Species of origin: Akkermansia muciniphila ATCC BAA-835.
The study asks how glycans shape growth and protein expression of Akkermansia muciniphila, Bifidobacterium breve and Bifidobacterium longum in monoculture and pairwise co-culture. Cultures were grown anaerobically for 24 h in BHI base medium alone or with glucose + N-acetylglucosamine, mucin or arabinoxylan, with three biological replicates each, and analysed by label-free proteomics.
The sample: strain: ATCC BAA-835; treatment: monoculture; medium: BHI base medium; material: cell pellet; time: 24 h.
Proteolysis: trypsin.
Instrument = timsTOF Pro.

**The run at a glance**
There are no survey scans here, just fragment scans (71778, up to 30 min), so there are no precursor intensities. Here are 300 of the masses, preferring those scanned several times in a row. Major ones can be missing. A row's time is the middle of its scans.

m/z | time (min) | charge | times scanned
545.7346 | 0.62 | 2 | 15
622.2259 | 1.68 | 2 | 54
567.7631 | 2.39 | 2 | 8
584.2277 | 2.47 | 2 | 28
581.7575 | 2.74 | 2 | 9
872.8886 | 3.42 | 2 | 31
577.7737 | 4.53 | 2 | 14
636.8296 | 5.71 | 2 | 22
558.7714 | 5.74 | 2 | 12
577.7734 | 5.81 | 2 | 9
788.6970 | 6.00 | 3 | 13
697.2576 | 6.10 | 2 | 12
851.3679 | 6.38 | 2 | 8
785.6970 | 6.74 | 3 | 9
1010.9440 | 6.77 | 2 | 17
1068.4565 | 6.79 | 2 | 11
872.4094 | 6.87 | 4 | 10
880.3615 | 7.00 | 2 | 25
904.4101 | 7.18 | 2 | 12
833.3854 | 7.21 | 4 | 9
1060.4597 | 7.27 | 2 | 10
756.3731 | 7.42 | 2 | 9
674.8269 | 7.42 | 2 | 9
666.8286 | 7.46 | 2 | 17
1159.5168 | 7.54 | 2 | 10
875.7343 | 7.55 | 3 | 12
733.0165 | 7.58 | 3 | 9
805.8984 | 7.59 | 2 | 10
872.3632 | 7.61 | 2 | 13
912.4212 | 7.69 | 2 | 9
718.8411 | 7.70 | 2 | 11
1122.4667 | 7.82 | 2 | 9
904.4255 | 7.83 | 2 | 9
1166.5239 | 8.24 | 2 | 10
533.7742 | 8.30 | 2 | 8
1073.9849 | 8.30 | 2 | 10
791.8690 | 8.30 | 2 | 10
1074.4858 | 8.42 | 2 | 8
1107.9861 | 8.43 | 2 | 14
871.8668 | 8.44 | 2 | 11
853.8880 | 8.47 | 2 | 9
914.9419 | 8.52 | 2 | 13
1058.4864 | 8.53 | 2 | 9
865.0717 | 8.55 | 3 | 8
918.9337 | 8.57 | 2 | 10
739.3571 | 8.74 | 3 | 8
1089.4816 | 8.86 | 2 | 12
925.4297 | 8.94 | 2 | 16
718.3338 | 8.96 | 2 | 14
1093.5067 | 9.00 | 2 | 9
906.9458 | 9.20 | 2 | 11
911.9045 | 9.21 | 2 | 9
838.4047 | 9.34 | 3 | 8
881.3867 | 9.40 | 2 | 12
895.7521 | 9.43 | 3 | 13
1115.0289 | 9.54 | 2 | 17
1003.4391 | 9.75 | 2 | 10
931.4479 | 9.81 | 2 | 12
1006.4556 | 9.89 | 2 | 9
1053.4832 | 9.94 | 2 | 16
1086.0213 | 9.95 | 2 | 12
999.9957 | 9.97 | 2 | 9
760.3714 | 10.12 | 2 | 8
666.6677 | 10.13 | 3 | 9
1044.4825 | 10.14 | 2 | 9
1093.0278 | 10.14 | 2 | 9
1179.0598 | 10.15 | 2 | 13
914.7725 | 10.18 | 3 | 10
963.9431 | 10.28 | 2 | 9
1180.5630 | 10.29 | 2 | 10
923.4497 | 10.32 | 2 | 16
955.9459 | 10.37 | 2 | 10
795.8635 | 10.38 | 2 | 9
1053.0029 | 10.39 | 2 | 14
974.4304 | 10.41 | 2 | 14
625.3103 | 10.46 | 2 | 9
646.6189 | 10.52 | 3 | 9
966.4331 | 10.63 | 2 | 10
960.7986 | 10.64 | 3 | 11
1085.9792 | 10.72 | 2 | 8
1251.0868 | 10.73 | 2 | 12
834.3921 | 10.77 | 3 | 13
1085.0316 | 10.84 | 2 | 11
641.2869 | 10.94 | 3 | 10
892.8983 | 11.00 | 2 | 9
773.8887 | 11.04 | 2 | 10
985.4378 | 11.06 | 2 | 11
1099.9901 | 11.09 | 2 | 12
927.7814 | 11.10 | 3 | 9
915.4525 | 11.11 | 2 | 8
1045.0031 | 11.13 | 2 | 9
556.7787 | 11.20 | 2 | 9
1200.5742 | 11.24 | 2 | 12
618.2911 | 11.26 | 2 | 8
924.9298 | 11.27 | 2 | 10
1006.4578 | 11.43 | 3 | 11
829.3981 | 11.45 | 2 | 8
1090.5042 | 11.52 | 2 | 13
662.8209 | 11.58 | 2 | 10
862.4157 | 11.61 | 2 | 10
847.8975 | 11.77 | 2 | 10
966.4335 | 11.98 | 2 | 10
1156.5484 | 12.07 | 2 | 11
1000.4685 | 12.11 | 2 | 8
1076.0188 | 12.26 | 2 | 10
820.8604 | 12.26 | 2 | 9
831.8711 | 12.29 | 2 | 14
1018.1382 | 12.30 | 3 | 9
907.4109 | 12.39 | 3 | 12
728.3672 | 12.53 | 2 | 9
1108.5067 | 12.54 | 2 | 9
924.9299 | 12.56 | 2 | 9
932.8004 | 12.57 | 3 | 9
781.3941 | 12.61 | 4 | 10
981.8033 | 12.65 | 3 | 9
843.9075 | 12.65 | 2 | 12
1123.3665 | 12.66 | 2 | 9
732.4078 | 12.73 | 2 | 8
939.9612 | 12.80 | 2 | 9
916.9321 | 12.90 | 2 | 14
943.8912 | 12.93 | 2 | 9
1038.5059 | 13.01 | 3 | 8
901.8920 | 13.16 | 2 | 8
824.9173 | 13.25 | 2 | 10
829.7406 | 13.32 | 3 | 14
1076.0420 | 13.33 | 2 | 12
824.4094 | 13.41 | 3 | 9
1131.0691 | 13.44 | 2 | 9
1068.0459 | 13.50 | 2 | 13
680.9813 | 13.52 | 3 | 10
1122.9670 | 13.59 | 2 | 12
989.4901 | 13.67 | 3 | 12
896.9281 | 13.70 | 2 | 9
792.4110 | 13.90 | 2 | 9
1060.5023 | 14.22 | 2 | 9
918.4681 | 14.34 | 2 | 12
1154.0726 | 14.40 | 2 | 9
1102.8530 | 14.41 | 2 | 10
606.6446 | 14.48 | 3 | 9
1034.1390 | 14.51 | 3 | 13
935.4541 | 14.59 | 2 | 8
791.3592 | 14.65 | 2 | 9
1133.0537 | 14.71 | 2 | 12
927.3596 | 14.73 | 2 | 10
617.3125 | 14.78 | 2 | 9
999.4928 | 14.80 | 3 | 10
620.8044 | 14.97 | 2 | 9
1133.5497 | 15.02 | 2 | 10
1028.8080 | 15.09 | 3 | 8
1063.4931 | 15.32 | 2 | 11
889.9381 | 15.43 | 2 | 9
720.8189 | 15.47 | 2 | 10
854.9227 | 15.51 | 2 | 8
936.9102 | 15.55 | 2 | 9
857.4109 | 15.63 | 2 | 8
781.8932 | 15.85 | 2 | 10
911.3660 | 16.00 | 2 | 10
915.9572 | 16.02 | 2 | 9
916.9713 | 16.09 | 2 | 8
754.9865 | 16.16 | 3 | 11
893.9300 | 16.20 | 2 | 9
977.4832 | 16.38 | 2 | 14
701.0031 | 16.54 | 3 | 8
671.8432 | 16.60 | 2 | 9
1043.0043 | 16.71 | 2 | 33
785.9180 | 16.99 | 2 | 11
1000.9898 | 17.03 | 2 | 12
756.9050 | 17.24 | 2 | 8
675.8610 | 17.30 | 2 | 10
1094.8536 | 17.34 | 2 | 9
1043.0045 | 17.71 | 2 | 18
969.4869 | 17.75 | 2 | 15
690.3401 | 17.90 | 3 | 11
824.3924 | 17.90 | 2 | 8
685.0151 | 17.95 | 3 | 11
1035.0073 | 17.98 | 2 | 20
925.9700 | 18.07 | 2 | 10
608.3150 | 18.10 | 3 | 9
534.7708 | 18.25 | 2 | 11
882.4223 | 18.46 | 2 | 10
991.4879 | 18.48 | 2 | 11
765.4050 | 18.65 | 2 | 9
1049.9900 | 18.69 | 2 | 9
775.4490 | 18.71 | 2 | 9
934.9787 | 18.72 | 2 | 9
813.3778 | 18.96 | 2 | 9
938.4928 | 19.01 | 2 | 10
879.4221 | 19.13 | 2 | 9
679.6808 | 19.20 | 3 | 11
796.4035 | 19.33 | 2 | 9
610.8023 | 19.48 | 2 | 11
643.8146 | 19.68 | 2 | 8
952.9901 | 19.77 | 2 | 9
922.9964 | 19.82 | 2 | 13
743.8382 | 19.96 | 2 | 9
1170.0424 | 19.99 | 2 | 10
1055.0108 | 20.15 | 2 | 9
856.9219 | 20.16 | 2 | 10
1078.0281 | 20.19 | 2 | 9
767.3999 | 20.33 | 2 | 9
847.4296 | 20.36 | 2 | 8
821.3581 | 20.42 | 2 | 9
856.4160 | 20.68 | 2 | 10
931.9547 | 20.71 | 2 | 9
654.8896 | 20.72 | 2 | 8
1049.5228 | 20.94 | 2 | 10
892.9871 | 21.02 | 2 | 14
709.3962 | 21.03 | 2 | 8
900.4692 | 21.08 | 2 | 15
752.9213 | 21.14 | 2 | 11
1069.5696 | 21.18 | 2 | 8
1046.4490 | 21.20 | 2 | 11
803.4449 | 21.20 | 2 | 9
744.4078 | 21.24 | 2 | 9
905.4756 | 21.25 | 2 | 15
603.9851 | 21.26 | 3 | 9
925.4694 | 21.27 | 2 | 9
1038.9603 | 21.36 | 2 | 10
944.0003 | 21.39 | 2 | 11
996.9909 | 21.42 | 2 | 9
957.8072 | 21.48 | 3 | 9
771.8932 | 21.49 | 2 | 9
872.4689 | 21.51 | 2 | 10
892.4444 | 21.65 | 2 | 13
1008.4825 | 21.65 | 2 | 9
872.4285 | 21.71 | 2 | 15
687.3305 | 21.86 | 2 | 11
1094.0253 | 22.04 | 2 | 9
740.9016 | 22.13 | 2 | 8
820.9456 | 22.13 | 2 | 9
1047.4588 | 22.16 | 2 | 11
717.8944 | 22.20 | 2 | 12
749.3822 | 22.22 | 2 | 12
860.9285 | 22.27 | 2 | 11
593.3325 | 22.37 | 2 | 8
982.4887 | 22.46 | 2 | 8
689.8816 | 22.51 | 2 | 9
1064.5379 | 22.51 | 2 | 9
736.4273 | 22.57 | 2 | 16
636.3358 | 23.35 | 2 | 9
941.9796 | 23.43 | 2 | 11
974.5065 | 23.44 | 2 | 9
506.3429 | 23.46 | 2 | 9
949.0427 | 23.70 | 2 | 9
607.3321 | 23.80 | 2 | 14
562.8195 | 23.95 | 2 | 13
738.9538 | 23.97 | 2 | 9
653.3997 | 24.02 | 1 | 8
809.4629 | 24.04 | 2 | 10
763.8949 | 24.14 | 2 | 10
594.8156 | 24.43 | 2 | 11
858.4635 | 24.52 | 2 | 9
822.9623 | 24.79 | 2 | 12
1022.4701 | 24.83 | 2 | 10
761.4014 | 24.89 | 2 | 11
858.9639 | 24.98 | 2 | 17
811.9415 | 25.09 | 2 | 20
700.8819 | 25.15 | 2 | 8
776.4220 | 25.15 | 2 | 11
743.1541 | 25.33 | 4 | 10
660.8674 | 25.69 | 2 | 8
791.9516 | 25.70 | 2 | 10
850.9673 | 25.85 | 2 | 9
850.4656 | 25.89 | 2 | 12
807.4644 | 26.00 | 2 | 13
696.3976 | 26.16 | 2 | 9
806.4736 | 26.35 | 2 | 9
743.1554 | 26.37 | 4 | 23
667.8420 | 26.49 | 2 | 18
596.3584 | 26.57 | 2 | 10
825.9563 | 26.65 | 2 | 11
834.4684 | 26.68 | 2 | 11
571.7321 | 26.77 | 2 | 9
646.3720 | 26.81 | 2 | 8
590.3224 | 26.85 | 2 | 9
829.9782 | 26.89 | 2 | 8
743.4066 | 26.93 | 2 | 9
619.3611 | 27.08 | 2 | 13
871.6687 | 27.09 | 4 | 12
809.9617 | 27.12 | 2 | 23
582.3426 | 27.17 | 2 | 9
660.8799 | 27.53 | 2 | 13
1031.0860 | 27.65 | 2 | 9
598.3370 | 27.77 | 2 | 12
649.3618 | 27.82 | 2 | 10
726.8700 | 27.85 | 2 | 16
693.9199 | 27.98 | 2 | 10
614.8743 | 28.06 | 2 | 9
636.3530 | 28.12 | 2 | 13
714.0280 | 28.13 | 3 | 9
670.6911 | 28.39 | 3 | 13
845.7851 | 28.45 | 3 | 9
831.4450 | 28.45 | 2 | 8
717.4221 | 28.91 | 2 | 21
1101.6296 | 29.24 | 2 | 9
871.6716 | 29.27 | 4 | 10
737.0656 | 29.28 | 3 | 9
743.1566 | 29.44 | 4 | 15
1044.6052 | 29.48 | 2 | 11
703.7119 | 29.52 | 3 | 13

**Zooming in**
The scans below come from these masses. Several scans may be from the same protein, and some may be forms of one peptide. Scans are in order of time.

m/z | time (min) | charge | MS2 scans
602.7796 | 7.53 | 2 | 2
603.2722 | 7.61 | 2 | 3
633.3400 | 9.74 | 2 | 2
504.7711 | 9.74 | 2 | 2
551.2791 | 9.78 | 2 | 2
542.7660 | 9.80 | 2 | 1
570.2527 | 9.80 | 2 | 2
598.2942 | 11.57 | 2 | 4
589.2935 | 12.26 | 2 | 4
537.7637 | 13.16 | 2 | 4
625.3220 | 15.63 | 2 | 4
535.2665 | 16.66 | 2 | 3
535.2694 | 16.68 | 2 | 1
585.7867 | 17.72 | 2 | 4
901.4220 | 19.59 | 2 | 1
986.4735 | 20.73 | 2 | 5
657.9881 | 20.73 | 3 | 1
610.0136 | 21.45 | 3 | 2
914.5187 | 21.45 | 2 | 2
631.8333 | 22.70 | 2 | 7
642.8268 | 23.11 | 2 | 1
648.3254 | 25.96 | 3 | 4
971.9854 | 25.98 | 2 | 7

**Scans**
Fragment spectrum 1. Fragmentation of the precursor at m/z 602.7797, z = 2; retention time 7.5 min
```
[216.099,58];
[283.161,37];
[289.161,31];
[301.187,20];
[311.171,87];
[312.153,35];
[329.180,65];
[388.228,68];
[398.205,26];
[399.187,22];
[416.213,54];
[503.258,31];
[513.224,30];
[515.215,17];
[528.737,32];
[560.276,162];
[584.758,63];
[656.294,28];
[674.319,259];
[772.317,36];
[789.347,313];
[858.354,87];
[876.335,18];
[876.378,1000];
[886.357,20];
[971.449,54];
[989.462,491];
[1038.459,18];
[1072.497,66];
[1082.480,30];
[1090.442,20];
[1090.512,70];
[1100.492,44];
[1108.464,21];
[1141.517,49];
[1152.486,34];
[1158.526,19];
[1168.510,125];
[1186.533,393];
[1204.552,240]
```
Rank 1: NTLSDNGDVNR
Reliability: very strong
Protein: Nucleotidyl transferase domain-containing protein (Amuc_0031, B2UL89)
Marked peaks: y2 = 289.16, y3 = 388.23, y4 = 503.26, y5 = 560.28, y6 = 674.32, y7 = 789.35, y8 = 876.38, y9 = 989.46, y10 = 1090.51, b2 = 216.10, b3 = 329.18, b4 = 416.21, y7-NH3 = 772.32, y9-H2O = 971.45, y10-H2O = 1072.50, b3-H2O = 311.17, b3-NH3 = 312.15, b4-H2O = 398.21, b4-NH3 = 399.19, b5-H2O = 513.22, a3 = 301.19, prec = 1204.55

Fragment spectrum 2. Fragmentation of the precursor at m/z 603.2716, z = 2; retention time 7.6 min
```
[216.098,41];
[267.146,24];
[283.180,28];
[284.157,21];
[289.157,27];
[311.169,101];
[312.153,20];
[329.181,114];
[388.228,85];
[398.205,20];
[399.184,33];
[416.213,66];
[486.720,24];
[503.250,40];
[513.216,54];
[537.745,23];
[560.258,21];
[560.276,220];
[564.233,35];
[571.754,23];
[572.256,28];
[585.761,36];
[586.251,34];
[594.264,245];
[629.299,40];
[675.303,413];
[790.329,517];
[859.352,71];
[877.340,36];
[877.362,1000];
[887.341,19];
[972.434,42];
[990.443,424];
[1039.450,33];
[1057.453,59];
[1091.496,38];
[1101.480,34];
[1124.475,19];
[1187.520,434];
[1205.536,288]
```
Compared with scan 1, this peptide measures about 0.98 Da heavier. Recurring here: scan 1's b2, b3, b4, y2, y3, y4 and y5. Shifted by that mass: that scan's y6 to 675.30, y7 to 790.33, y8 to 877.36, y9 to 990.44, y10 to 1091.50.
Rank 1: NTLSDN[Deamidated]GDVNR
Reliability: very strong
Protein: Nucleotidyl transferase domain-containing protein (Amuc_0031, B2UL89)
Marked peaks: y2 = 289.16, y3 = 388.23, y4 = 503.25, y5 = 560.28, y6 = 675.30, y7 = 790.33, y8 = 877.36, y9 = 990.44, y10 = 1091.50, b2 = 216.10, b3 = 329.18, b4 = 416.21, y8-H2O = 859.35, y9-H2O = 972.43, y9-H2O++ = 486.72, b3-H2O = 311.17, b3-NH3 = 312.15, b4-H2O = 398.21, b4-NH3 = 399.18, prec-H2O++ = 594.26, prec = 1205.54

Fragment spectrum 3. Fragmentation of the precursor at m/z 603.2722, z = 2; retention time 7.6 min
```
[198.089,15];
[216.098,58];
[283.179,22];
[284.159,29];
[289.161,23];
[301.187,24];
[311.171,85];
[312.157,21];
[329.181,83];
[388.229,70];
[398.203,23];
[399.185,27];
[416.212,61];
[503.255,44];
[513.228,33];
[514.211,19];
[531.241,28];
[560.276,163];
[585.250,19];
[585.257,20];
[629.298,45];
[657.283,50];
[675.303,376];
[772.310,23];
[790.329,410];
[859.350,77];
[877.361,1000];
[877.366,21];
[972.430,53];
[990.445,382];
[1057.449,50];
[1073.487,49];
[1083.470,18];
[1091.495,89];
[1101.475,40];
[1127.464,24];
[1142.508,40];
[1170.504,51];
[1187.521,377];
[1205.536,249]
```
Same precursor as scan 2 and at about the same time. Recurring here: that scan's y3, y4, y5, y6, y7, y8, y9 and y10.
Rank 1: NTLSDN[Deamidated]GDVNR
Reliability: very strong
Protein: Nucleotidyl transferase domain-containing protein (Amuc_0031, B2UL89)
Marked peaks: y2 = 289.16, y3 = 388.23, y4 = 503.26, y5 = 560.28, y6 = 675.30, y7 = 790.33, y8 = 877.37, y9 = 990.45, y10 = 1091.50, b2 = 216.10, b3 = 329.18, b4 = 416.21, b5 = 531.24, y8-H2O = 859.35, y9-H2O = 972.43, y10-H2O = 1073.49, b2-H2O = 198.09, b3-H2O = 311.17, b3-NH3 = 312.16, b4-H2O = 398.20, b4-NH3 = 399.19, b5-H2O = 513.23, b5-NH3 = 514.21, a3 = 301.19, prec = 1205.54

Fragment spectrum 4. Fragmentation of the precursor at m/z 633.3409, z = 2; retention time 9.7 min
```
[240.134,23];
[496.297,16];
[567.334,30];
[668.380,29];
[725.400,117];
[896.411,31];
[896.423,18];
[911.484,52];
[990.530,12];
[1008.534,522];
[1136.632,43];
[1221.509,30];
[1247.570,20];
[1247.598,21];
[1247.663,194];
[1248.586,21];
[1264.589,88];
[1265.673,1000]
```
Rank 1: EKPWGTAHALR
Reliability: very strong
Protein: Nucleotidyl transferase domain-containing protein (Amuc_0031, B2UL89)
Marked peaks: y4 = 496.30, y5 = 567.33, y6 = 668.38, y7 = 725.40, y8 = 911.48, y9 = 1008.53, y10 = 1136.63, y9-H2O = 990.53, b2-H2O = 240.13, prec = 1265.67

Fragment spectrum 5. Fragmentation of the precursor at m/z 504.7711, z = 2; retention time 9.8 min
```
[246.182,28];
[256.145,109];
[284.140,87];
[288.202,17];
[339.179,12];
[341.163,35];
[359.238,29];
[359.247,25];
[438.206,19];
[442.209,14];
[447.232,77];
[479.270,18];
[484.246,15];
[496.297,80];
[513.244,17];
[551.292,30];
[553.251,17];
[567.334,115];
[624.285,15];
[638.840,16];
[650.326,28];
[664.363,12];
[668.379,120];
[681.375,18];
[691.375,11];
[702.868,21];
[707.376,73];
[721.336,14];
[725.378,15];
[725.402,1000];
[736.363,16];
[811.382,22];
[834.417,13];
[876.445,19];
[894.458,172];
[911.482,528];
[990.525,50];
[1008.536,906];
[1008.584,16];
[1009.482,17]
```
Against scan 4, this peptide measures about 257.14 Da lighter. Shared peaks include that scan's y4, y5, y6, y7 and y8.
Rank 1: PWGTAHALR
Reliability: very strong
Protein: Nucleotidyl transferase domain-containing protein (Amuc_0031, B2UL89)
Marked peaks: y2 = 288.20, y3 = 359.24, y4 = 496.30, y5 = 567.33, y6 = 668.38, y7 = 725.40, y8 = 911.48, b2 = 284.14, b3 = 341.16, b4 = 442.21, b5 = 513.24, b7 = 721.34, b8 = 834.42, y4-NH3 = 479.27, y8-NH3 = 894.46, y8-H2O++ = 447.23, a2 = 256.15, prec = 1008.54

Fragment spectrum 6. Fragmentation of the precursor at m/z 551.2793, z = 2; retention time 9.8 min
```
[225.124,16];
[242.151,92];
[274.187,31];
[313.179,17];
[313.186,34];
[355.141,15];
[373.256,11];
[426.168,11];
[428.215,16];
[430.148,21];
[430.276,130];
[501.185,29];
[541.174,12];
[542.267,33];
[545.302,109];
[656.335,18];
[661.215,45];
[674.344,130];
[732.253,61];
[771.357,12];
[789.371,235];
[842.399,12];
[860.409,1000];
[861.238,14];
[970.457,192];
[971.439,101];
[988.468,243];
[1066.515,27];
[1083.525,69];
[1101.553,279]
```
Rank 1: IQADEDGVVR
Reliability: very strong
Protein: Nucleotidyl transferase domain-containing protein (Amuc_0031, B2UL89)
Marked peaks: y2 = 274.19, y3 = 373.26, y4 = 430.28, y5 = 545.30, y6 = 674.34, y7 = 789.37, y8 = 860.41, y9 = 988.47, b2 = 242.15, b3 = 313.19, b4 = 428.22, y6-H2O = 656.34, y7-H2O = 771.36, y8-H2O = 842.40, y9-H2O = 970.46, y9-NH3 = 971.44, b2-NH3 = 225.12, prec-H2O++ = 542.27, prec = 1101.55

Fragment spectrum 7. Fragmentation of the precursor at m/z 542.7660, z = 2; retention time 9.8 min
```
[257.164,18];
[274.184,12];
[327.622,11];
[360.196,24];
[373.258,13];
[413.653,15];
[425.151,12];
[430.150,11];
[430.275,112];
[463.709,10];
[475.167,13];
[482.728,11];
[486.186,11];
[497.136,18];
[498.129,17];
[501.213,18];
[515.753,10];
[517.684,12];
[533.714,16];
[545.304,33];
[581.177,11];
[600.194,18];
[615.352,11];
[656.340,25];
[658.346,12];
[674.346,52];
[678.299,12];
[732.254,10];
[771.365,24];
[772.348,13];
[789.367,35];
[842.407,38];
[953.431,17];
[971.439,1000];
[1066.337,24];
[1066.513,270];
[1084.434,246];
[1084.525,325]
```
Relative to scan 6, the neutral mass is about 17.03 Da lighter. Shared peaks include that scan's y2, y3, y4, y5, y6 and y7. Shifted by that mass: that scan's y9 to 971.44.
Rank 1: IQ[Ammonia-loss]ADEDGVVR
Reliability: moderate
Protein: Nucleotidyl transferase domain-containing protein (Amuc_0031, B2UL89), if the peptide is right
Marked peaks: y2 = 274.18, y3 = 373.26, y4 = 430.28, y5 = 545.30, y6 = 674.35, y7 = 789.37, y9 = 971.44, y2-NH3 = 257.16, y6-H2O = 656.34, y7-H2O = 771.37, y7-NH3 = 772.35, y8-H2O = 842.41, y9-H2O = 953.43, prec = 1084.53

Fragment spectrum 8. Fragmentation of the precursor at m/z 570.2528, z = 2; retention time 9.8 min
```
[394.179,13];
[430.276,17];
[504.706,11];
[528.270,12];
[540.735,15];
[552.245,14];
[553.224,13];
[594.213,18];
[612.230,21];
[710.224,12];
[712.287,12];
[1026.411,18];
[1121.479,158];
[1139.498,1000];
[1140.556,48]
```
Rank 1: IQADEDGVVR with a calcium ion in place of two protons (+37.947 Da); the site is not settled
Reliability: weak
Protein: Nucleotidyl transferase domain-containing protein (Amuc_0031, B2UL89), if the peptide is right
Marked peaks: y4 = 430.28, y6 = 712.29, y9 = 1026.41, b6 = 710.22, y5-NH3 = 528.27, y9-H2O++ = 504.71, prec = 1139.50

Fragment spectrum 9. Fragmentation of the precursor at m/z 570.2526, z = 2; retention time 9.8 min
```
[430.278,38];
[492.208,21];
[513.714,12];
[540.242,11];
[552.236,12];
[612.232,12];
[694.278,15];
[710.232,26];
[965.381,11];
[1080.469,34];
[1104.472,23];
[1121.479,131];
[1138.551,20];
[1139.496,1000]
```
Rank 1: IQADEDGVVR + a calcium ion in place of two protons (+37.947 Da) (site open)
Reliability: weak
Protein: Nucleotidyl transferase domain-containing protein (Amuc_0031, B2UL89), if the peptide is right
Marked peaks: y4 = 430.28, y9++ = 513.71, b6 = 710.23, b9 = 965.38, y6-H2O = 694.28, prec = 1139.50

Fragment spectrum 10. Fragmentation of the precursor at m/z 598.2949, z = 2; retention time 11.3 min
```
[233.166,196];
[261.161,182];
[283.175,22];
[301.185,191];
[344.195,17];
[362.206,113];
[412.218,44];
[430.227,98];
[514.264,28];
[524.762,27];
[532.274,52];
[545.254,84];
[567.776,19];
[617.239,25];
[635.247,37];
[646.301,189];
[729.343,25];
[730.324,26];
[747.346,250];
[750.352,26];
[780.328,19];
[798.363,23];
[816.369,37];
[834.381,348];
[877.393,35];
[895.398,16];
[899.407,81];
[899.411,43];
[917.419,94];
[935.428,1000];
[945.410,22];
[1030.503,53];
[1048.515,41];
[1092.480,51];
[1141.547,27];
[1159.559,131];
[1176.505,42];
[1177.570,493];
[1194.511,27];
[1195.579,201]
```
Rank 1: FLTSTTDEPGK
Reliability: very strong
Protein: Nucleotidyl transferase domain-containing protein (Amuc_0031, B2UL89)
Marked peaks: y3 = 301.19, y4 = 430.23, y5 = 545.25, y6 = 646.30, y7 = 747.35, y8 = 834.38, y9 = 935.43, y10 = 1048.52, y10++ = 524.76, b2 = 261.16, b3 = 362.21, b8 = 895.40, y3-H2O = 283.18, y4-H2O = 412.22, y7-H2O = 729.34, y7-NH3 = 730.32, y8-H2O = 816.37, y9-H2O = 917.42, y10-H2O = 1030.50, b3-H2O = 344.20, b5-H2O = 532.27, b8-H2O = 877.39, a2 = 233.17, prec = 1195.58

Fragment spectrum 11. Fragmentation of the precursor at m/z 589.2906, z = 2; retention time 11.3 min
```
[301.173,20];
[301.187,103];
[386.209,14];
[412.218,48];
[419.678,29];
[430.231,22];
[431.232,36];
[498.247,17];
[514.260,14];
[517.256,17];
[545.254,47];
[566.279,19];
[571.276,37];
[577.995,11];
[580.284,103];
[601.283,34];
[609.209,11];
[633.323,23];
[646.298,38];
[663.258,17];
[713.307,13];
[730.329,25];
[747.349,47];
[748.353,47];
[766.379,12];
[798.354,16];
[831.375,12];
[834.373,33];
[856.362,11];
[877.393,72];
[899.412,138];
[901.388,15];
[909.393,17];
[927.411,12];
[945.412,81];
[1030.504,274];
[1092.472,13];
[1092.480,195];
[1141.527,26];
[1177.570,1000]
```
Compared with scan 10, this peptide measures about 18.01 Da lighter. The peaks in common include scan 10's y3, y4, y5, y6, y7 and y8. Shifted by that mass: scan 10's b8 to 877.39, y10 to 1030.50.
Rank 1: FLT[Dehydrated]STTDEPGK
Reliability: moderate
Other possibilities: FLTS[Dehydrated]TTDEPGK [very weak]
The doubt is over which residue is modified.
Protein: Nucleotidyl transferase domain-containing protein (Amuc_0031, B2UL89)
Marked peaks (first sequence): y3 = 301.19, y4 = 430.23, y5 = 545.25, y6 = 646.30, y7 = 747.35, y8 = 834.37, y10 = 1030.50, b4 = 431.23, b6 = 633.32, b7 = 748.35, b8 = 877.39, y4-H2O = 412.22, y9-H2O = 899.41, b5-H2O = 514.26, b7-H2O = 730.33, prec-H2O++ = 580.28, prec = 1177.57

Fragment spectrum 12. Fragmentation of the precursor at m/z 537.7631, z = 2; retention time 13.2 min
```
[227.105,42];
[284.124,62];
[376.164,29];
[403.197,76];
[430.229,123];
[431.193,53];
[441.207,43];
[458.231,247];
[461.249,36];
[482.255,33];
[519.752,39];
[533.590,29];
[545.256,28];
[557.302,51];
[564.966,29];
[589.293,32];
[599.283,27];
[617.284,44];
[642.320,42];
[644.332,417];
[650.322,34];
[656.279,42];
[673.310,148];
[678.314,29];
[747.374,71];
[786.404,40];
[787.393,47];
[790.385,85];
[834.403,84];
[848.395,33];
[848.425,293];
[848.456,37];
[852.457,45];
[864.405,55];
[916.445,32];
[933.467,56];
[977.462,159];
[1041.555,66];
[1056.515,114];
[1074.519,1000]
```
Rank 1: PEGFSVPEGR
Reliability: very strong
Protein: Nucleotidyl transferase domain-containing protein (Amuc_0031, B2UL89)
Marked peaks: y4 = 458.23, y5 = 557.30, y6 = 644.33, y8 = 848.43, y9 = 977.46, b2 = 227.11, b3 = 284.12, b4 = 431.19, b6 = 617.28, y4-NH3 = 441.21, b6-H2O = 599.28, a4 = 403.20, a6 = 589.29, prec = 1074.52

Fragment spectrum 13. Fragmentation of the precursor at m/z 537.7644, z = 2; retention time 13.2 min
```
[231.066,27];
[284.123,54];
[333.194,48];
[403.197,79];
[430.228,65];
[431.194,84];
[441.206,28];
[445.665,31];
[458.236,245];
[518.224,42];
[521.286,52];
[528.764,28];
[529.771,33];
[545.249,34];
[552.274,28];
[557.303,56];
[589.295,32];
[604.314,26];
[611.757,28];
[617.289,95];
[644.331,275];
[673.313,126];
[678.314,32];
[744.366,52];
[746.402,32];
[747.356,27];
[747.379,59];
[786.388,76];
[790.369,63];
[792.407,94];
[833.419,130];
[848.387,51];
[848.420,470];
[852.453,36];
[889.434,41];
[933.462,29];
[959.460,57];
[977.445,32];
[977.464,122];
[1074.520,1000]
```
Same precursor as scan 12 and at about the same time. Recurring here: scan 12's b3, b4, b6, y4, y5, y6, y8 and y9.
Rank 1: PEGFSVPEGR
Reliability: very strong
Protein: Nucleotidyl transferase domain-containing protein (Amuc_0031, B2UL89)
Marked peaks: y4 = 458.24, y5 = 557.30, y6 = 644.33, y8 = 848.42, y9 = 977.46, b3 = 284.12, b4 = 431.19, b5 = 518.22, b6 = 617.29, y4-NH3 = 441.21, y9-H2O = 959.46, a4 = 403.20, a6 = 589.30, prec-H2O++ = 528.76, prec = 1074.52

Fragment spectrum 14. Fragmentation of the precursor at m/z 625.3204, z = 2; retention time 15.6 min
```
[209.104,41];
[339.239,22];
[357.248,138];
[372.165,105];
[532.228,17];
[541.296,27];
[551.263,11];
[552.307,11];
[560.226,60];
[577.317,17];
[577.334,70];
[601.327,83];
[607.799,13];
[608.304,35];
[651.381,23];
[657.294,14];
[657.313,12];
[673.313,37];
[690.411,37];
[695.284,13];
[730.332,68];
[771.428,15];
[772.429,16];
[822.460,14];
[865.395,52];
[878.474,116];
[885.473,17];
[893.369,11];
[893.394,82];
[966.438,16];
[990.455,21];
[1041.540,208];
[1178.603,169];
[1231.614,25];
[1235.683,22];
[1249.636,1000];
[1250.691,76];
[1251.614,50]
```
Rank 1: AHYGMIGYPLK
Reliability: very strong
Protein: Nucleotidyl transferase domain-containing protein (Amuc_0031, B2UL89)
Marked peaks: y3 = 357.25, y5 = 577.33, y6 = 690.41, y8 = 878.47, y9 = 1041.54, y10 = 1178.60, b2 = 209.10, b3 = 372.17, b5 = 560.23, b6 = 673.31, b7 = 730.33, b8 = 893.39, b9 = 990.46, y3-H2O = 339.24, a5 = 532.23, a8 = 865.40, prec = 1249.64

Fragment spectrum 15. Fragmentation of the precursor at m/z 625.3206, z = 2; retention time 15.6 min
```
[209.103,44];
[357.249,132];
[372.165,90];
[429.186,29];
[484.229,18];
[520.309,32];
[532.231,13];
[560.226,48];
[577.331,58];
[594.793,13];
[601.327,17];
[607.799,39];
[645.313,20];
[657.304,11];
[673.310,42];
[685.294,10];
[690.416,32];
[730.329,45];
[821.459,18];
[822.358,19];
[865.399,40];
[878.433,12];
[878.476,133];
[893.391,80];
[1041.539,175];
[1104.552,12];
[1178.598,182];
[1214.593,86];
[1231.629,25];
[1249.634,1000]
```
The same precursor as scan 14 and at about the same time. Recurring here: that scan's b7, b8, y3, y5, y6, y8, y9 and y10.
Rank 1: AHYGMIGYPLK
Reliability: very strong
Protein: Nucleotidyl transferase domain-containing protein (Amuc_0031, B2UL89)
Marked peaks: y3 = 357.25, y4 = 520.31, y5 = 577.33, y6 = 690.42, y7 = 821.46, y8 = 878.48, y9 = 1041.54, y10 = 1178.60, b2 = 209.10, b3 = 372.17, b4 = 429.19, b5 = 560.23, b6 = 673.31, b7 = 730.33, b8 = 893.39, a5 = 532.23, a6 = 645.31, a8 = 865.40, prec = 1249.63

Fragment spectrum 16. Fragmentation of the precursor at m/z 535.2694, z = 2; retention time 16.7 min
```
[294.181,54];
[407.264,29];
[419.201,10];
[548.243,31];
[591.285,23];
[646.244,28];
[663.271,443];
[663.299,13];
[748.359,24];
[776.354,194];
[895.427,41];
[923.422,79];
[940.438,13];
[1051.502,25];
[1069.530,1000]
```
Rank 1: RDFEDIFK
Reliability: very strong
Protein: Nucleotidyl transferase domain-containing protein (Amuc_0031, B2UL89)
Marked peaks: y2 = 294.18, y3 = 407.26, b3 = 419.20, b4 = 548.24, b5 = 663.27, b6 = 776.35, b7 = 923.42, b5-NH3 = 646.24, a6 = 748.36, a7 = 895.43, prec = 1069.53

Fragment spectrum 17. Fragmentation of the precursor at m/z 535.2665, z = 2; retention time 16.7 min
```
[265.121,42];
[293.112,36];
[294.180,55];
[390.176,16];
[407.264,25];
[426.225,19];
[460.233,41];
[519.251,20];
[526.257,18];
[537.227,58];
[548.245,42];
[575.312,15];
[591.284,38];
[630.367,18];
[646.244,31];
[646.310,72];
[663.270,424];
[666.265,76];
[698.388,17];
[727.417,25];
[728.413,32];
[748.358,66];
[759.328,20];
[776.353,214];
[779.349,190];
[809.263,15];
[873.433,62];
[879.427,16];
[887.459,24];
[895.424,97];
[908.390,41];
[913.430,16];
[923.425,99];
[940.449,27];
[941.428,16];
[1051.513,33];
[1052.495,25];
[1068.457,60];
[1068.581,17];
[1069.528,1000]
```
Same precursor as scan 16 and at about the same time. The peaks in common include that scan's b4, b5, b6, b7, y2 and y3.
Rank 1: RDFEDIFK
Reliability: very strong
Protein: Nucleotidyl transferase domain-containing protein (Amuc_0031, B2UL89)
Marked peaks: y2 = 294.18, y3 = 407.26, y7 = 913.43, b4 = 548.25, b5 = 663.27, b6 = 776.35, b7 = 923.43, y7-H2O = 895.42, b5-NH3 = 646.24, b6-NH3 = 759.33, a6 = 748.36, prec = 1069.53

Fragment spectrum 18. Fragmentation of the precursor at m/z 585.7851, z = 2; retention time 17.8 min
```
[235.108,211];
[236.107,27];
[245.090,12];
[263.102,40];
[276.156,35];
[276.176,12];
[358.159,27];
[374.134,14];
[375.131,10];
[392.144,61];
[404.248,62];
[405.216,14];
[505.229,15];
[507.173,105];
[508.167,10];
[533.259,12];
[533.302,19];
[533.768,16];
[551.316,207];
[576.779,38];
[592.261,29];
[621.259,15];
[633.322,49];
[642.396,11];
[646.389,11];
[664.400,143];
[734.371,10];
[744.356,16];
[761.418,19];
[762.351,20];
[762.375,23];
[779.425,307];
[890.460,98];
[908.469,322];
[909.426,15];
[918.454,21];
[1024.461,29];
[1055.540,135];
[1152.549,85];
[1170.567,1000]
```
Rank 1: DFEDIFKEK
Reliability: very strong
Protein: Nucleotidyl transferase domain-containing protein (Amuc_0031, B2UL89)
Marked peaks: y2 = 276.16, y3 = 404.25, y4 = 551.32, y5 = 664.40, y6 = 779.43, y7 = 908.47, y8 = 1055.54, b2 = 263.10, b3 = 392.14, b4 = 507.17, b8 = 1024.46, y4-H2O = 533.30, y5-H2O = 646.39, y6-H2O = 761.42, y7-H2O = 890.46, b2-H2O = 245.09, b3-H2O = 374.13, a2 = 235.11, prec-H2O++ = 576.78, prec = 1170.57, internal EDI = 358.16, internal FEDI = 505.23

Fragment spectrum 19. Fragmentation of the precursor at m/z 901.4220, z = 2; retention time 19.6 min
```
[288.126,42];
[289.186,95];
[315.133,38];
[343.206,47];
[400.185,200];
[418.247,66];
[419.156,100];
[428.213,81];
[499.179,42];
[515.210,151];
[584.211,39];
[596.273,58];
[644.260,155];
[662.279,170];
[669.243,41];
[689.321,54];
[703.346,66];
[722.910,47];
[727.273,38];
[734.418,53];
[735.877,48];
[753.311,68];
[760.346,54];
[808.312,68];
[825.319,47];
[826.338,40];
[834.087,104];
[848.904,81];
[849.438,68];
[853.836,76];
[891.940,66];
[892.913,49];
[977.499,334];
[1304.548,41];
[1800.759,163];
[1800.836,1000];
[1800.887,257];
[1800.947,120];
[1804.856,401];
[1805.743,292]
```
Rank 1: VNADDFYGADAFVQAAK
Reliability: strong
Protein: Nucleotidyl transferase domain-containing protein (Amuc_0031, B2UL89)
Marked peaks: y3 = 289.19, y7 = 734.42, y8 = 849.44, y10 = 977.50, b4 = 400.19, b5 = 515.21, b6 = 662.28, b6-H2O = 644.26, b7-NH3 = 808.31, prec-NH3++ = 892.91

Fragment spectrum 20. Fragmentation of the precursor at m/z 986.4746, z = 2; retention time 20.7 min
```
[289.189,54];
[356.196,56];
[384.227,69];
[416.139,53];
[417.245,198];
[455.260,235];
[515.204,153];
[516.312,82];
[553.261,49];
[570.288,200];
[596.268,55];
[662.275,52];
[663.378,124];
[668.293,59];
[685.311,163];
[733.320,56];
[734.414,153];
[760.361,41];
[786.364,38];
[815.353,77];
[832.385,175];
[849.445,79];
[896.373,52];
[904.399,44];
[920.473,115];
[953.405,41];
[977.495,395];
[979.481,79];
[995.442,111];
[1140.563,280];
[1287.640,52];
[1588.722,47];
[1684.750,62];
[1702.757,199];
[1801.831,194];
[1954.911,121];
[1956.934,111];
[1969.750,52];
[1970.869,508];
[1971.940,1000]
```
Compared with scan 19, this peptide measures about 170.11 Da heavier. The peaks in common include that scan's y3, y7, y8 and y10. Shifted by that mass: that scan's b4 to 570.29 (b6 here), b5 to 685.31 (b7 here), b6 to 832.39 (b8 here).
Rank 1: AVVNADDFYGADAFVQAAK
Reliability: very strong
Protein: Nucleotidyl transferase domain-containing protein (Amuc_0031, B2UL89)
Marked peaks: y3 = 289.19, y4 = 417.25, y5 = 516.31, y6 = 663.38, y7 = 734.41, y8 = 849.45, y9 = 920.47, y10 = 977.50, y11 = 1140.56, y12 = 1287.64, y15 = 1588.72, y16 = 1702.76, y17 = 1801.83, b4 = 384.23, b5 = 455.26, b6 = 570.29, b7 = 685.31, b8 = 832.39, b9 = 995.44, y15-NH3++ = 786.36, y16-H2O = 1684.75, b6-NH3 = 553.26, b7-NH3 = 668.29, b8-NH3 = 815.35, prec = 1971.94, internal NADD = 416.14

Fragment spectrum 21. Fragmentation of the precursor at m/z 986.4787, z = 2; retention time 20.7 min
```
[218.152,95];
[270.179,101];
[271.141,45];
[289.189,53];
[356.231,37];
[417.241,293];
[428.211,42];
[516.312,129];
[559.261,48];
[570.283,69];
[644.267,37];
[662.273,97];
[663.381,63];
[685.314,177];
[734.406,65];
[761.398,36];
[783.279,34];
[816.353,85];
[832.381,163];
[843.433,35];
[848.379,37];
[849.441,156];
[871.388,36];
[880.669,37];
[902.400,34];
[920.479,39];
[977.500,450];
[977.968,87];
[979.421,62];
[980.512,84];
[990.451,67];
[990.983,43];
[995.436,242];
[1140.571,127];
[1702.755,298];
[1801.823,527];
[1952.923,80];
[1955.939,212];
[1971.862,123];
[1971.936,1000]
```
The same precursor as scan 20 and at about the same time. Shared peaks include scan 20's y6, y7, y8, y9, y10, y11, y16 and y17.
Rank 1: AVVNADDFYGADAFVQAAK
Reliability: very strong
Protein: Nucleotidyl transferase domain-containing protein (Amuc_0031, B2UL89)
Marked peaks: y2 = 218.15, y3 = 289.19, y4 = 417.24, y5 = 516.31, y6 = 663.38, y7 = 734.41, y8 = 849.44, y9 = 920.48, y10 = 977.50, y11 = 1140.57, y16 = 1702.76, y17 = 1801.82, b3 = 270.18, b6 = 570.28, b7 = 685.31, b8 = 832.38, b9 = 995.44, prec-NH3++ = 977.97, prec = 1971.94, internal QAA = 271.14

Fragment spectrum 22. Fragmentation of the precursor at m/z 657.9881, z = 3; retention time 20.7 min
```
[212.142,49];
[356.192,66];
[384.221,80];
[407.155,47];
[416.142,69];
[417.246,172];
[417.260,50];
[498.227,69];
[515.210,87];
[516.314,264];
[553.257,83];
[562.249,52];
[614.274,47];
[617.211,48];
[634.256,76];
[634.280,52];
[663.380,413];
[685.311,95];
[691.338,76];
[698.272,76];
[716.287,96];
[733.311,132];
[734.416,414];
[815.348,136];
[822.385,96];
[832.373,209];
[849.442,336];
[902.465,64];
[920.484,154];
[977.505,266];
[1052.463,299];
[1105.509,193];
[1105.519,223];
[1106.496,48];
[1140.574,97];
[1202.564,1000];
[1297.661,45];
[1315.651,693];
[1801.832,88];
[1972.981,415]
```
The same neutral mass as scan 21, at another charge and at about the same time. Recurring here: scan 21's y5, y6, y7, y8, y9, y10, y11 and y17.
Rank 1: AVVNADDFYGADAFVQAAK
Reliability: very strong
Protein: Nucleotidyl transferase domain-containing protein (Amuc_0031, B2UL89)
Marked peaks: y4 = 417.25, y5 = 516.31, y6 = 663.38, y7 = 734.42, y8 = 849.44, y9 = 920.48, y10 = 977.51, y11 = 1140.57, y17 = 1801.83, b4 = 384.22, b7 = 685.31, b8 = 832.37, b10 = 1052.46, y9-H2O = 902.47, b6-NH3 = 553.26, b8-NH3 = 815.35, b11-H2O = 1105.51, b11-NH3 = 1106.50, internal YGAD = 407.16, internal NADD = 416.14

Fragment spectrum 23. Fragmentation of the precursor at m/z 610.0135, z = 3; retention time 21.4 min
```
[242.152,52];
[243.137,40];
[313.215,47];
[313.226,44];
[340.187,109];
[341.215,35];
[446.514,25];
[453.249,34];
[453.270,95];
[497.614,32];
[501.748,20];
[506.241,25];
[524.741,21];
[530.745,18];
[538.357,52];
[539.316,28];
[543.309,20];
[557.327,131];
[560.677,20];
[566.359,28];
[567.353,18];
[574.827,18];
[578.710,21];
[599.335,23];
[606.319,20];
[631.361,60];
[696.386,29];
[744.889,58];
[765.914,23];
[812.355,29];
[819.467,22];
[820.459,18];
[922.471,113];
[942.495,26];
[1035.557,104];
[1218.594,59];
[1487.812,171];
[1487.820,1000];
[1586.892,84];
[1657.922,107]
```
Rank 1: GLAVPEILLGGNHPAIEK
Reliability: strong
Protein: tRNA (guanine-N(1)-)-methyltransferase (trmD, B2UMD8)
Marked peaks: y5 = 557.33, y9 = 922.47, y10 = 1035.56, y11++ = 574.83, y12++ = 631.36, y14 = 1487.82, y15 = 1586.89, y16 = 1657.92, b3 = 242.15, b4 = 341.22, y5-H2O = 539.32, y16-H2O++ = 820.46, internal PEI = 340.19, internal PEIL = 453.27

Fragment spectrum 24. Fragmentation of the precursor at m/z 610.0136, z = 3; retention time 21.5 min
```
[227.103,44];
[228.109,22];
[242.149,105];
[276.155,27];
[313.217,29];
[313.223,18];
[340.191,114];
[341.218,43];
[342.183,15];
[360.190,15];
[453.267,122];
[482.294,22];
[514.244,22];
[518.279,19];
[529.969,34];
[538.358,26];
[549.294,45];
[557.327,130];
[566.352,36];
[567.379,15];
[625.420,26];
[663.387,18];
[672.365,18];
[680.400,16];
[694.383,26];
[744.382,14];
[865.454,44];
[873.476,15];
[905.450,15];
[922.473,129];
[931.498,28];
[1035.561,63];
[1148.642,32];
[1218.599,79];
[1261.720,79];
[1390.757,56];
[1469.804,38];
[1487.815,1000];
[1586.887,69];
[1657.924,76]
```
The same precursor as scan 23 and at about the same time. Recurring here: scan 23's b3, b4, y5, y9, y10, y14, y15 and y16.
Rank 1: GLAVPEILLGGNHPAIEK
Reliability: very strong
Protein: tRNA (guanine-N(1)-)-methyltransferase (trmD, B2UMD8)
Marked peaks: y2 = 276.16, y5 = 557.33, y6 = 694.38, y8 = 865.45, y9 = 922.47, y10 = 1035.56, y10++ = 518.28, y11 = 1148.64, y12 = 1261.72, y13 = 1390.76, y14 = 1487.82, y15 = 1586.89, y16 = 1657.92, b3 = 242.15, b4 = 341.22, b7 = 680.40, y9-NH3 = 905.45, y14-H2O = 1469.80, b6-H2O = 549.29, a4 = 313.22, internal PE = 227.10, internal PEIL = 453.27, internal PEILL = 566.35

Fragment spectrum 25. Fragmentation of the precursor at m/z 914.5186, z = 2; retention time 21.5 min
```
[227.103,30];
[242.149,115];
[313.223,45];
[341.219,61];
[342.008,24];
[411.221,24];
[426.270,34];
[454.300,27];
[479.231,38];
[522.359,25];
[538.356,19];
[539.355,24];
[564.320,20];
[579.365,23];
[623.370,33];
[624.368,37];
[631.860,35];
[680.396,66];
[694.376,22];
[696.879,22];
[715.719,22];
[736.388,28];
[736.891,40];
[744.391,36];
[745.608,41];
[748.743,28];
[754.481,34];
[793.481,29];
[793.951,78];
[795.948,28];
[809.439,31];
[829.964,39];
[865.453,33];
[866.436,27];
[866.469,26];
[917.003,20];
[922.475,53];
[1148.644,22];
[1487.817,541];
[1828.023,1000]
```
Same neutral mass as scan 24, at another charge and at about the same time. The peaks in common include scan 24's b3, b4, b7, y8, y9, y11 and y14.
Rank 1: GLAVPEILLGGNHPAIEK
Reliability: strong
Protein: tRNA (guanine-N(1)-)-methyltransferase (trmD, B2UMD8)
Marked peaks: y8 = 865.45, y9 = 922.48, y11 = 1148.64, y14 = 1487.82, y15++ = 793.95, b3 = 242.15, b4 = 341.22, b7 = 680.40, b8 = 793.48, a4 = 313.22, prec = 1828.02, internal PAIE = 411.22

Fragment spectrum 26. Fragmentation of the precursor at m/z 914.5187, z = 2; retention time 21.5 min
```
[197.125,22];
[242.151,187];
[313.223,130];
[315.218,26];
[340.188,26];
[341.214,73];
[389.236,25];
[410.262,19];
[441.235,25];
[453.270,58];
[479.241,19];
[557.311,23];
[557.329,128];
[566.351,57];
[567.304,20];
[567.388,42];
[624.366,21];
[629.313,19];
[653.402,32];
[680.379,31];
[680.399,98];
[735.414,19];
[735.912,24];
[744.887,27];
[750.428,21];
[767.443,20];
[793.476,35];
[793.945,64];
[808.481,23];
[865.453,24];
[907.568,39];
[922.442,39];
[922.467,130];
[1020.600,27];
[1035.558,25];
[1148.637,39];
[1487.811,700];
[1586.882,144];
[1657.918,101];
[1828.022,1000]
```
The same precursor as scan 25 and at about the same time. The peaks in common include scan 25's b4, b7, b8, y8, y9, y11, y14 and y15++.
Rank 1: GLAVPEILLGGNHPAIEK
Reliability: very strong
Protein: tRNA (guanine-N(1)-)-methyltransferase (trmD, B2UMD8)
Marked peaks: y3 = 389.24, y5 = 557.33, y8 = 865.45, y9 = 922.47, y10 = 1035.56, y11 = 1148.64, y14 = 1487.81, y15 = 1586.88, y15++ = 793.95, y16 = 1657.92, b3 = 242.15, b4 = 341.21, b6 = 567.30, b7 = 680.40, b8 = 793.48, b11 = 1020.60, y14-H2O++ = 735.41, y14-NH3++ = 735.91, a4 = 313.22, prec = 1828.02, internal PEI = 340.19, internal PEIL = 453.27, internal PEILL = 566.35

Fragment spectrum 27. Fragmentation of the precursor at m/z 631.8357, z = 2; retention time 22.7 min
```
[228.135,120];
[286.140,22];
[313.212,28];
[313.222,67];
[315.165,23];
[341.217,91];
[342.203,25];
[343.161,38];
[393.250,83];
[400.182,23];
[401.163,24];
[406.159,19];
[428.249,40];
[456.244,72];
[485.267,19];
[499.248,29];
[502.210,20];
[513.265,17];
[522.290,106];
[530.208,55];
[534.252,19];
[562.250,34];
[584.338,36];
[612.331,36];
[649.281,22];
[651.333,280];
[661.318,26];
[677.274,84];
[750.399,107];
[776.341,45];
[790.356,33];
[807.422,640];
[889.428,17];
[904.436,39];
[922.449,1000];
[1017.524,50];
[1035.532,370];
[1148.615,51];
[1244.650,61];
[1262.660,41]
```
Rank 1: GGLLDGVEEFVK
Reliability: very strong
Protein: Nucleotidyl transferase domain-containing protein (Amuc_0031, B2UL89)
Marked peaks: y3 = 393.25, y4 = 522.29, y5 = 651.33, y6 = 750.40, y7 = 807.42, y8 = 922.45, y9 = 1035.53, y10 = 1148.62, b3 = 228.14, b4 = 341.22, b5 = 456.24, b6 = 513.27, b7 = 612.33, y8-H2O = 904.44, y9-H2O = 1017.52, a4 = 313.22, a5 = 428.25, a6 = 485.27, a7 = 584.34, prec = 1262.66, internal LDG = 286.14, internal LLD = 342.20, internal DGVE = 401.16, internal EEF = 406.16

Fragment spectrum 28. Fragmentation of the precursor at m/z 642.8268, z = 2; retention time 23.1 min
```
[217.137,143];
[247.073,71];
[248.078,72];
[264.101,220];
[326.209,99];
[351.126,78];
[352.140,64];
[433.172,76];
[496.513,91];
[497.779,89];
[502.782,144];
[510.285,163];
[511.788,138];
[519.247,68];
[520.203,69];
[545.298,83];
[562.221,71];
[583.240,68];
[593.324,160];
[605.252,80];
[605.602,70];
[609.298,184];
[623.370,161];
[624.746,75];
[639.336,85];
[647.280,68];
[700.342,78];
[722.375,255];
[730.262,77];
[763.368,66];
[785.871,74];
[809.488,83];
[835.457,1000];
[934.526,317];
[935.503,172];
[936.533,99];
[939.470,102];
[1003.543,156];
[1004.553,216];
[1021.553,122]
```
Rank 1: LPVDPAELVSMN
Reliability: very strong
Protein: Nucleotidyl transferase domain-containing protein (Amuc_0031, B2UL89)
Marked peaks: y2 = 264.10, y7 = 763.37, b6 = 593.32, b7 = 722.38, b8 = 835.46, b9 = 934.53, b10 = 1021.55, y2-NH3 = 247.07, y4-NH3 = 433.17, b10-H2O = 1003.54

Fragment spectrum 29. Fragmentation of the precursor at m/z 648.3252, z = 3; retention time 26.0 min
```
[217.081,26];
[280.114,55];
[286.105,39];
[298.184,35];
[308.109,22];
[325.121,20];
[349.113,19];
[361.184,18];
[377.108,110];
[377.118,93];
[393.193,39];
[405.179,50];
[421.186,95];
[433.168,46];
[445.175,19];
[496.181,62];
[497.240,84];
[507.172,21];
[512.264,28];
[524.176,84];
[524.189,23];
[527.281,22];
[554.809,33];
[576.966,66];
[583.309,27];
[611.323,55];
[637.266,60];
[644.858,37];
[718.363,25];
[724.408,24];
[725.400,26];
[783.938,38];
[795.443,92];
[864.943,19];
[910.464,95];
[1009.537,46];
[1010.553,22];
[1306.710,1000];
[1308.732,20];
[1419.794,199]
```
Rank 1: SEC[Carbamidomethyl]FIPTVVDALIHADR
Reliability: very strong
Protein: Nucleotidyl transferase domain-containing protein (Amuc_0031, B2UL89)
Marked peaks: y3 = 361.18, y5 = 611.32, y6 = 724.41, y7 = 795.44, y8 = 910.46, y9 = 1009.54, y10++ = 554.81, y12 = 1306.71, y13 = 1419.79, y14++ = 783.94, b2 = 217.08, b3 = 377.11, b4 = 524.18, b5 = 637.27, y12-H2O++ = 644.86, a3 = 349.11, a4 = 496.18, internal C[Carbamidomethyl]FI = 421.19, internal PTVVDA = 583.31

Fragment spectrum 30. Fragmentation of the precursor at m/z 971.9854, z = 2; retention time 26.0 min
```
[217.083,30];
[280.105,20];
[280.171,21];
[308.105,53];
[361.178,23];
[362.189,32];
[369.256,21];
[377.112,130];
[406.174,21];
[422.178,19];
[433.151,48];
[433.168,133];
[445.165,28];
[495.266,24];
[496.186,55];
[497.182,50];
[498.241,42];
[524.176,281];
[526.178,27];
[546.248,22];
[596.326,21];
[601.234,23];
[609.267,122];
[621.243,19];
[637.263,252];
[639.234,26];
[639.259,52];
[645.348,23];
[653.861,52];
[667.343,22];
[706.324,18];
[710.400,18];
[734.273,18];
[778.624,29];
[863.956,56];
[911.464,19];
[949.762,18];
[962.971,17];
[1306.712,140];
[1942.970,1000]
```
Same neutral mass as scan 29, at another charge and at about the same time. Shared peaks include scan 29's b2, b3, b4, b5, y3 and y12.
Rank 1: SEC[Carbamidomethyl]FIPTVVDALIHADR
Reliability: strong
Protein: Nucleotidyl transferase domain-containing protein (Amuc_0031, B2UL89)
Marked peaks: y3 = 361.18, y4 = 498.24, y12 = 1306.71, y12++ = 653.86, y13++ = 710.40, y15++ = 863.96, b2 = 217.08, b3 = 377.11, b4 = 524.18, b5 = 637.26, y11-H2O++ = 596.33, y12-NH3++ = 645.35, a4 = 496.19, a5 = 609.27, prec-H2O++ = 962.97, prec = 1942.97

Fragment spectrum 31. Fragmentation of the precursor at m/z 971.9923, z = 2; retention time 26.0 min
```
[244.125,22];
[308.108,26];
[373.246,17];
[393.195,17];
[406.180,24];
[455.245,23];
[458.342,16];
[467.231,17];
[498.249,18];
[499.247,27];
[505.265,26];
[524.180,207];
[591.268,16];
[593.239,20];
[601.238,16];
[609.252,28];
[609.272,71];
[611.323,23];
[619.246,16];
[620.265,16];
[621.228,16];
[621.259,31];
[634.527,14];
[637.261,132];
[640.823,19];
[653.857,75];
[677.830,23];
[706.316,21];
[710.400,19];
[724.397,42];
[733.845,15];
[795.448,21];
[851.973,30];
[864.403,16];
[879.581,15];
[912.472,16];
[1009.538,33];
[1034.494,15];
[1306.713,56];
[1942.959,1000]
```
Same precursor as scan 30 and at about the same time. The peaks in common include scan 30's b4, b5, y4, y12, y12++ and y13++.
Rank 1: SEC[Carbamidomethyl]FIPTVVDALIHADR
Reliability: strong
Protein: Nucleotidyl transferase domain-containing protein (Amuc_0031, B2UL89)
Marked peaks: y4 = 498.25, y5 = 611.32, y6 = 724.40, y7 = 795.45, y9 = 1009.54, y9++ = 505.27, y12 = 1306.71, y12++ = 653.86, y13++ = 710.40, b4 = 524.18, b5 = 637.26, b5-H2O = 619.25, a5 = 609.27, prec = 1942.96

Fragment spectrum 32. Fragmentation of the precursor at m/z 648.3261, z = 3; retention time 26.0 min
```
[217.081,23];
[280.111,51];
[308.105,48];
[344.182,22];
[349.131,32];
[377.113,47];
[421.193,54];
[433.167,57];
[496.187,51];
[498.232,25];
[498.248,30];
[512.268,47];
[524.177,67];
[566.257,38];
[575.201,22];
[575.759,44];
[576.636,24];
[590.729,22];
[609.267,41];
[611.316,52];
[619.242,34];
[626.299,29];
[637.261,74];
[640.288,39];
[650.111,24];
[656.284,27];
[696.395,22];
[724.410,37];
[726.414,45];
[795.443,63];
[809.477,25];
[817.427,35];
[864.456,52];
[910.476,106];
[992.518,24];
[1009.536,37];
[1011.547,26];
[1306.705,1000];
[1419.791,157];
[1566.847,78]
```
The same neutral mass as scan 30, in a different charge state and at about the same time. Shared peaks include that scan's b2, b3, b4, b5, y4 and y12.
Rank 1: SEC[Carbamidomethyl]FIPTVVDALIHADR
Reliability: very strong
Protein: Nucleotidyl transferase domain-containing protein (Amuc_0031, B2UL89)
Marked peaks: y4 = 498.23, y5 = 611.32, y6 = 724.41, y7 = 795.44, y8 = 910.48, y9 = 1009.54, y12 = 1306.71, y13 = 1419.79, y14 = 1566.85, b2 = 217.08, b3 = 377.11, b4 = 524.18, b5 = 637.26, y9-NH3 = 992.52, b5-H2O = 619.24, a4 = 496.19, a5 = 609.27, internal C[Carbamidomethyl]F-CO = 280.11, internal C[Carbamidomethyl]F = 308.11, internal PTVVD = 512.27

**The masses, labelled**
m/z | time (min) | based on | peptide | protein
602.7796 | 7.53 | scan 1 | NTLSDNGDVNR | Nucleotidyl transferase domain-containing protein (B2UL89)
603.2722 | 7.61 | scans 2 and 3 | NTLSDN[Deamidated]GDVNR | Nucleotidyl transferase domain-containing protein (B2UL89)
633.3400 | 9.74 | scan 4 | EKPWGTAHALR | Nucleotidyl transferase domain-containing protein (B2UL89)
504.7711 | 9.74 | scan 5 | PWGTAHALR | Nucleotidyl transferase domain-containing protein (B2UL89)
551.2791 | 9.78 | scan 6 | IQADEDGVVR | Nucleotidyl transferase domain-containing protein (B2UL89)
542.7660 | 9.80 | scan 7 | IQ[Ammonia-loss]ADEDGVVR (uncertain) | Nucleotidyl transferase domain-containing protein (B2UL89), if the peptide is right
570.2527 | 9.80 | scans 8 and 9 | IQADEDGVVR with a calcium ion in place of two protons (+37.947 Da) (unlocalised) (only a guess) | Nucleotidyl transferase domain-containing protein (B2UL89), if the peptide is right
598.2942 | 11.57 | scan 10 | FLTSTTDEPGK | Nucleotidyl transferase domain-containing protein (B2UL89)
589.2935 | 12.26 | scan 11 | FLT[Dehydrated]STTDEPGK (site uncertain) | Nucleotidyl transferase domain-containing protein (B2UL89)
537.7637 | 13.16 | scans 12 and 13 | PEGFSVPEGR | Nucleotidyl transferase domain-containing protein (B2UL89)
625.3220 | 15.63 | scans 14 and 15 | AHYGMIGYPLK | Nucleotidyl transferase domain-containing protein (B2UL89)
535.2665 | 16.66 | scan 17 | RDFEDIFK | Nucleotidyl transferase domain-containing protein (B2UL89)
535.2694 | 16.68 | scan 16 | RDFEDIFK | Nucleotidyl transferase domain-containing protein (B2UL89)
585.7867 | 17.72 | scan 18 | DFEDIFKEK | Nucleotidyl transferase domain-containing protein (B2UL89)
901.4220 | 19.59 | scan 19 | VNADDFYGADAFVQAAK | Nucleotidyl transferase domain-containing protein (B2UL89)
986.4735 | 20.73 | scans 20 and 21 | AVVNADDFYGADAFVQAAK | Nucleotidyl transferase domain-containing protein (B2UL89)
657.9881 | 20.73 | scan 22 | AVVNADDFYGADAFVQAAK | Nucleotidyl transferase domain-containing protein (B2UL89)
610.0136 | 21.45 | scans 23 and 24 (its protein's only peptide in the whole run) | GLAVPEILLGGNHPAIEK | trmD (rests on one peptide)
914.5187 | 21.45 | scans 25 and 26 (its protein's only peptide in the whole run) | GLAVPEILLGGNHPAIEK | trmD (rests on one peptide)
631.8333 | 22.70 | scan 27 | GGLLDGVEEFVK | Nucleotidyl transferase domain-containing protein (B2UL89)
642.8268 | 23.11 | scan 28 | LPVDPAELVSMN | Nucleotidyl transferase domain-containing protein (B2UL89)
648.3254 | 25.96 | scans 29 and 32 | SEC[Carbamidomethyl]FIPTVVDALIHADR | Nucleotidyl transferase domain-containing protein (B2UL89)
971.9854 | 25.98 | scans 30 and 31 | SEC[Carbamidomethyl]FIPTVVDALIHADR | Nucleotidyl transferase domain-containing protein (B2UL89)

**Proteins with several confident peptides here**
- Scans 1, 2, 3, 4, 5, 6, 10, 11, 12, 13, 14, 15, 16, 17, 18, 19, 20, 21, 22, 27, 28, 29, 30, 31 and 32: 14 peptides of Nucleotidyl transferase domain-containing protein (Amuc_0031, B2UL89). These scans cover residues 43-52, 74-94, 105-156, 163-184, 193-204 and 233-249 of its 291 residues. Scans 7, 8 and 9 may belong here too.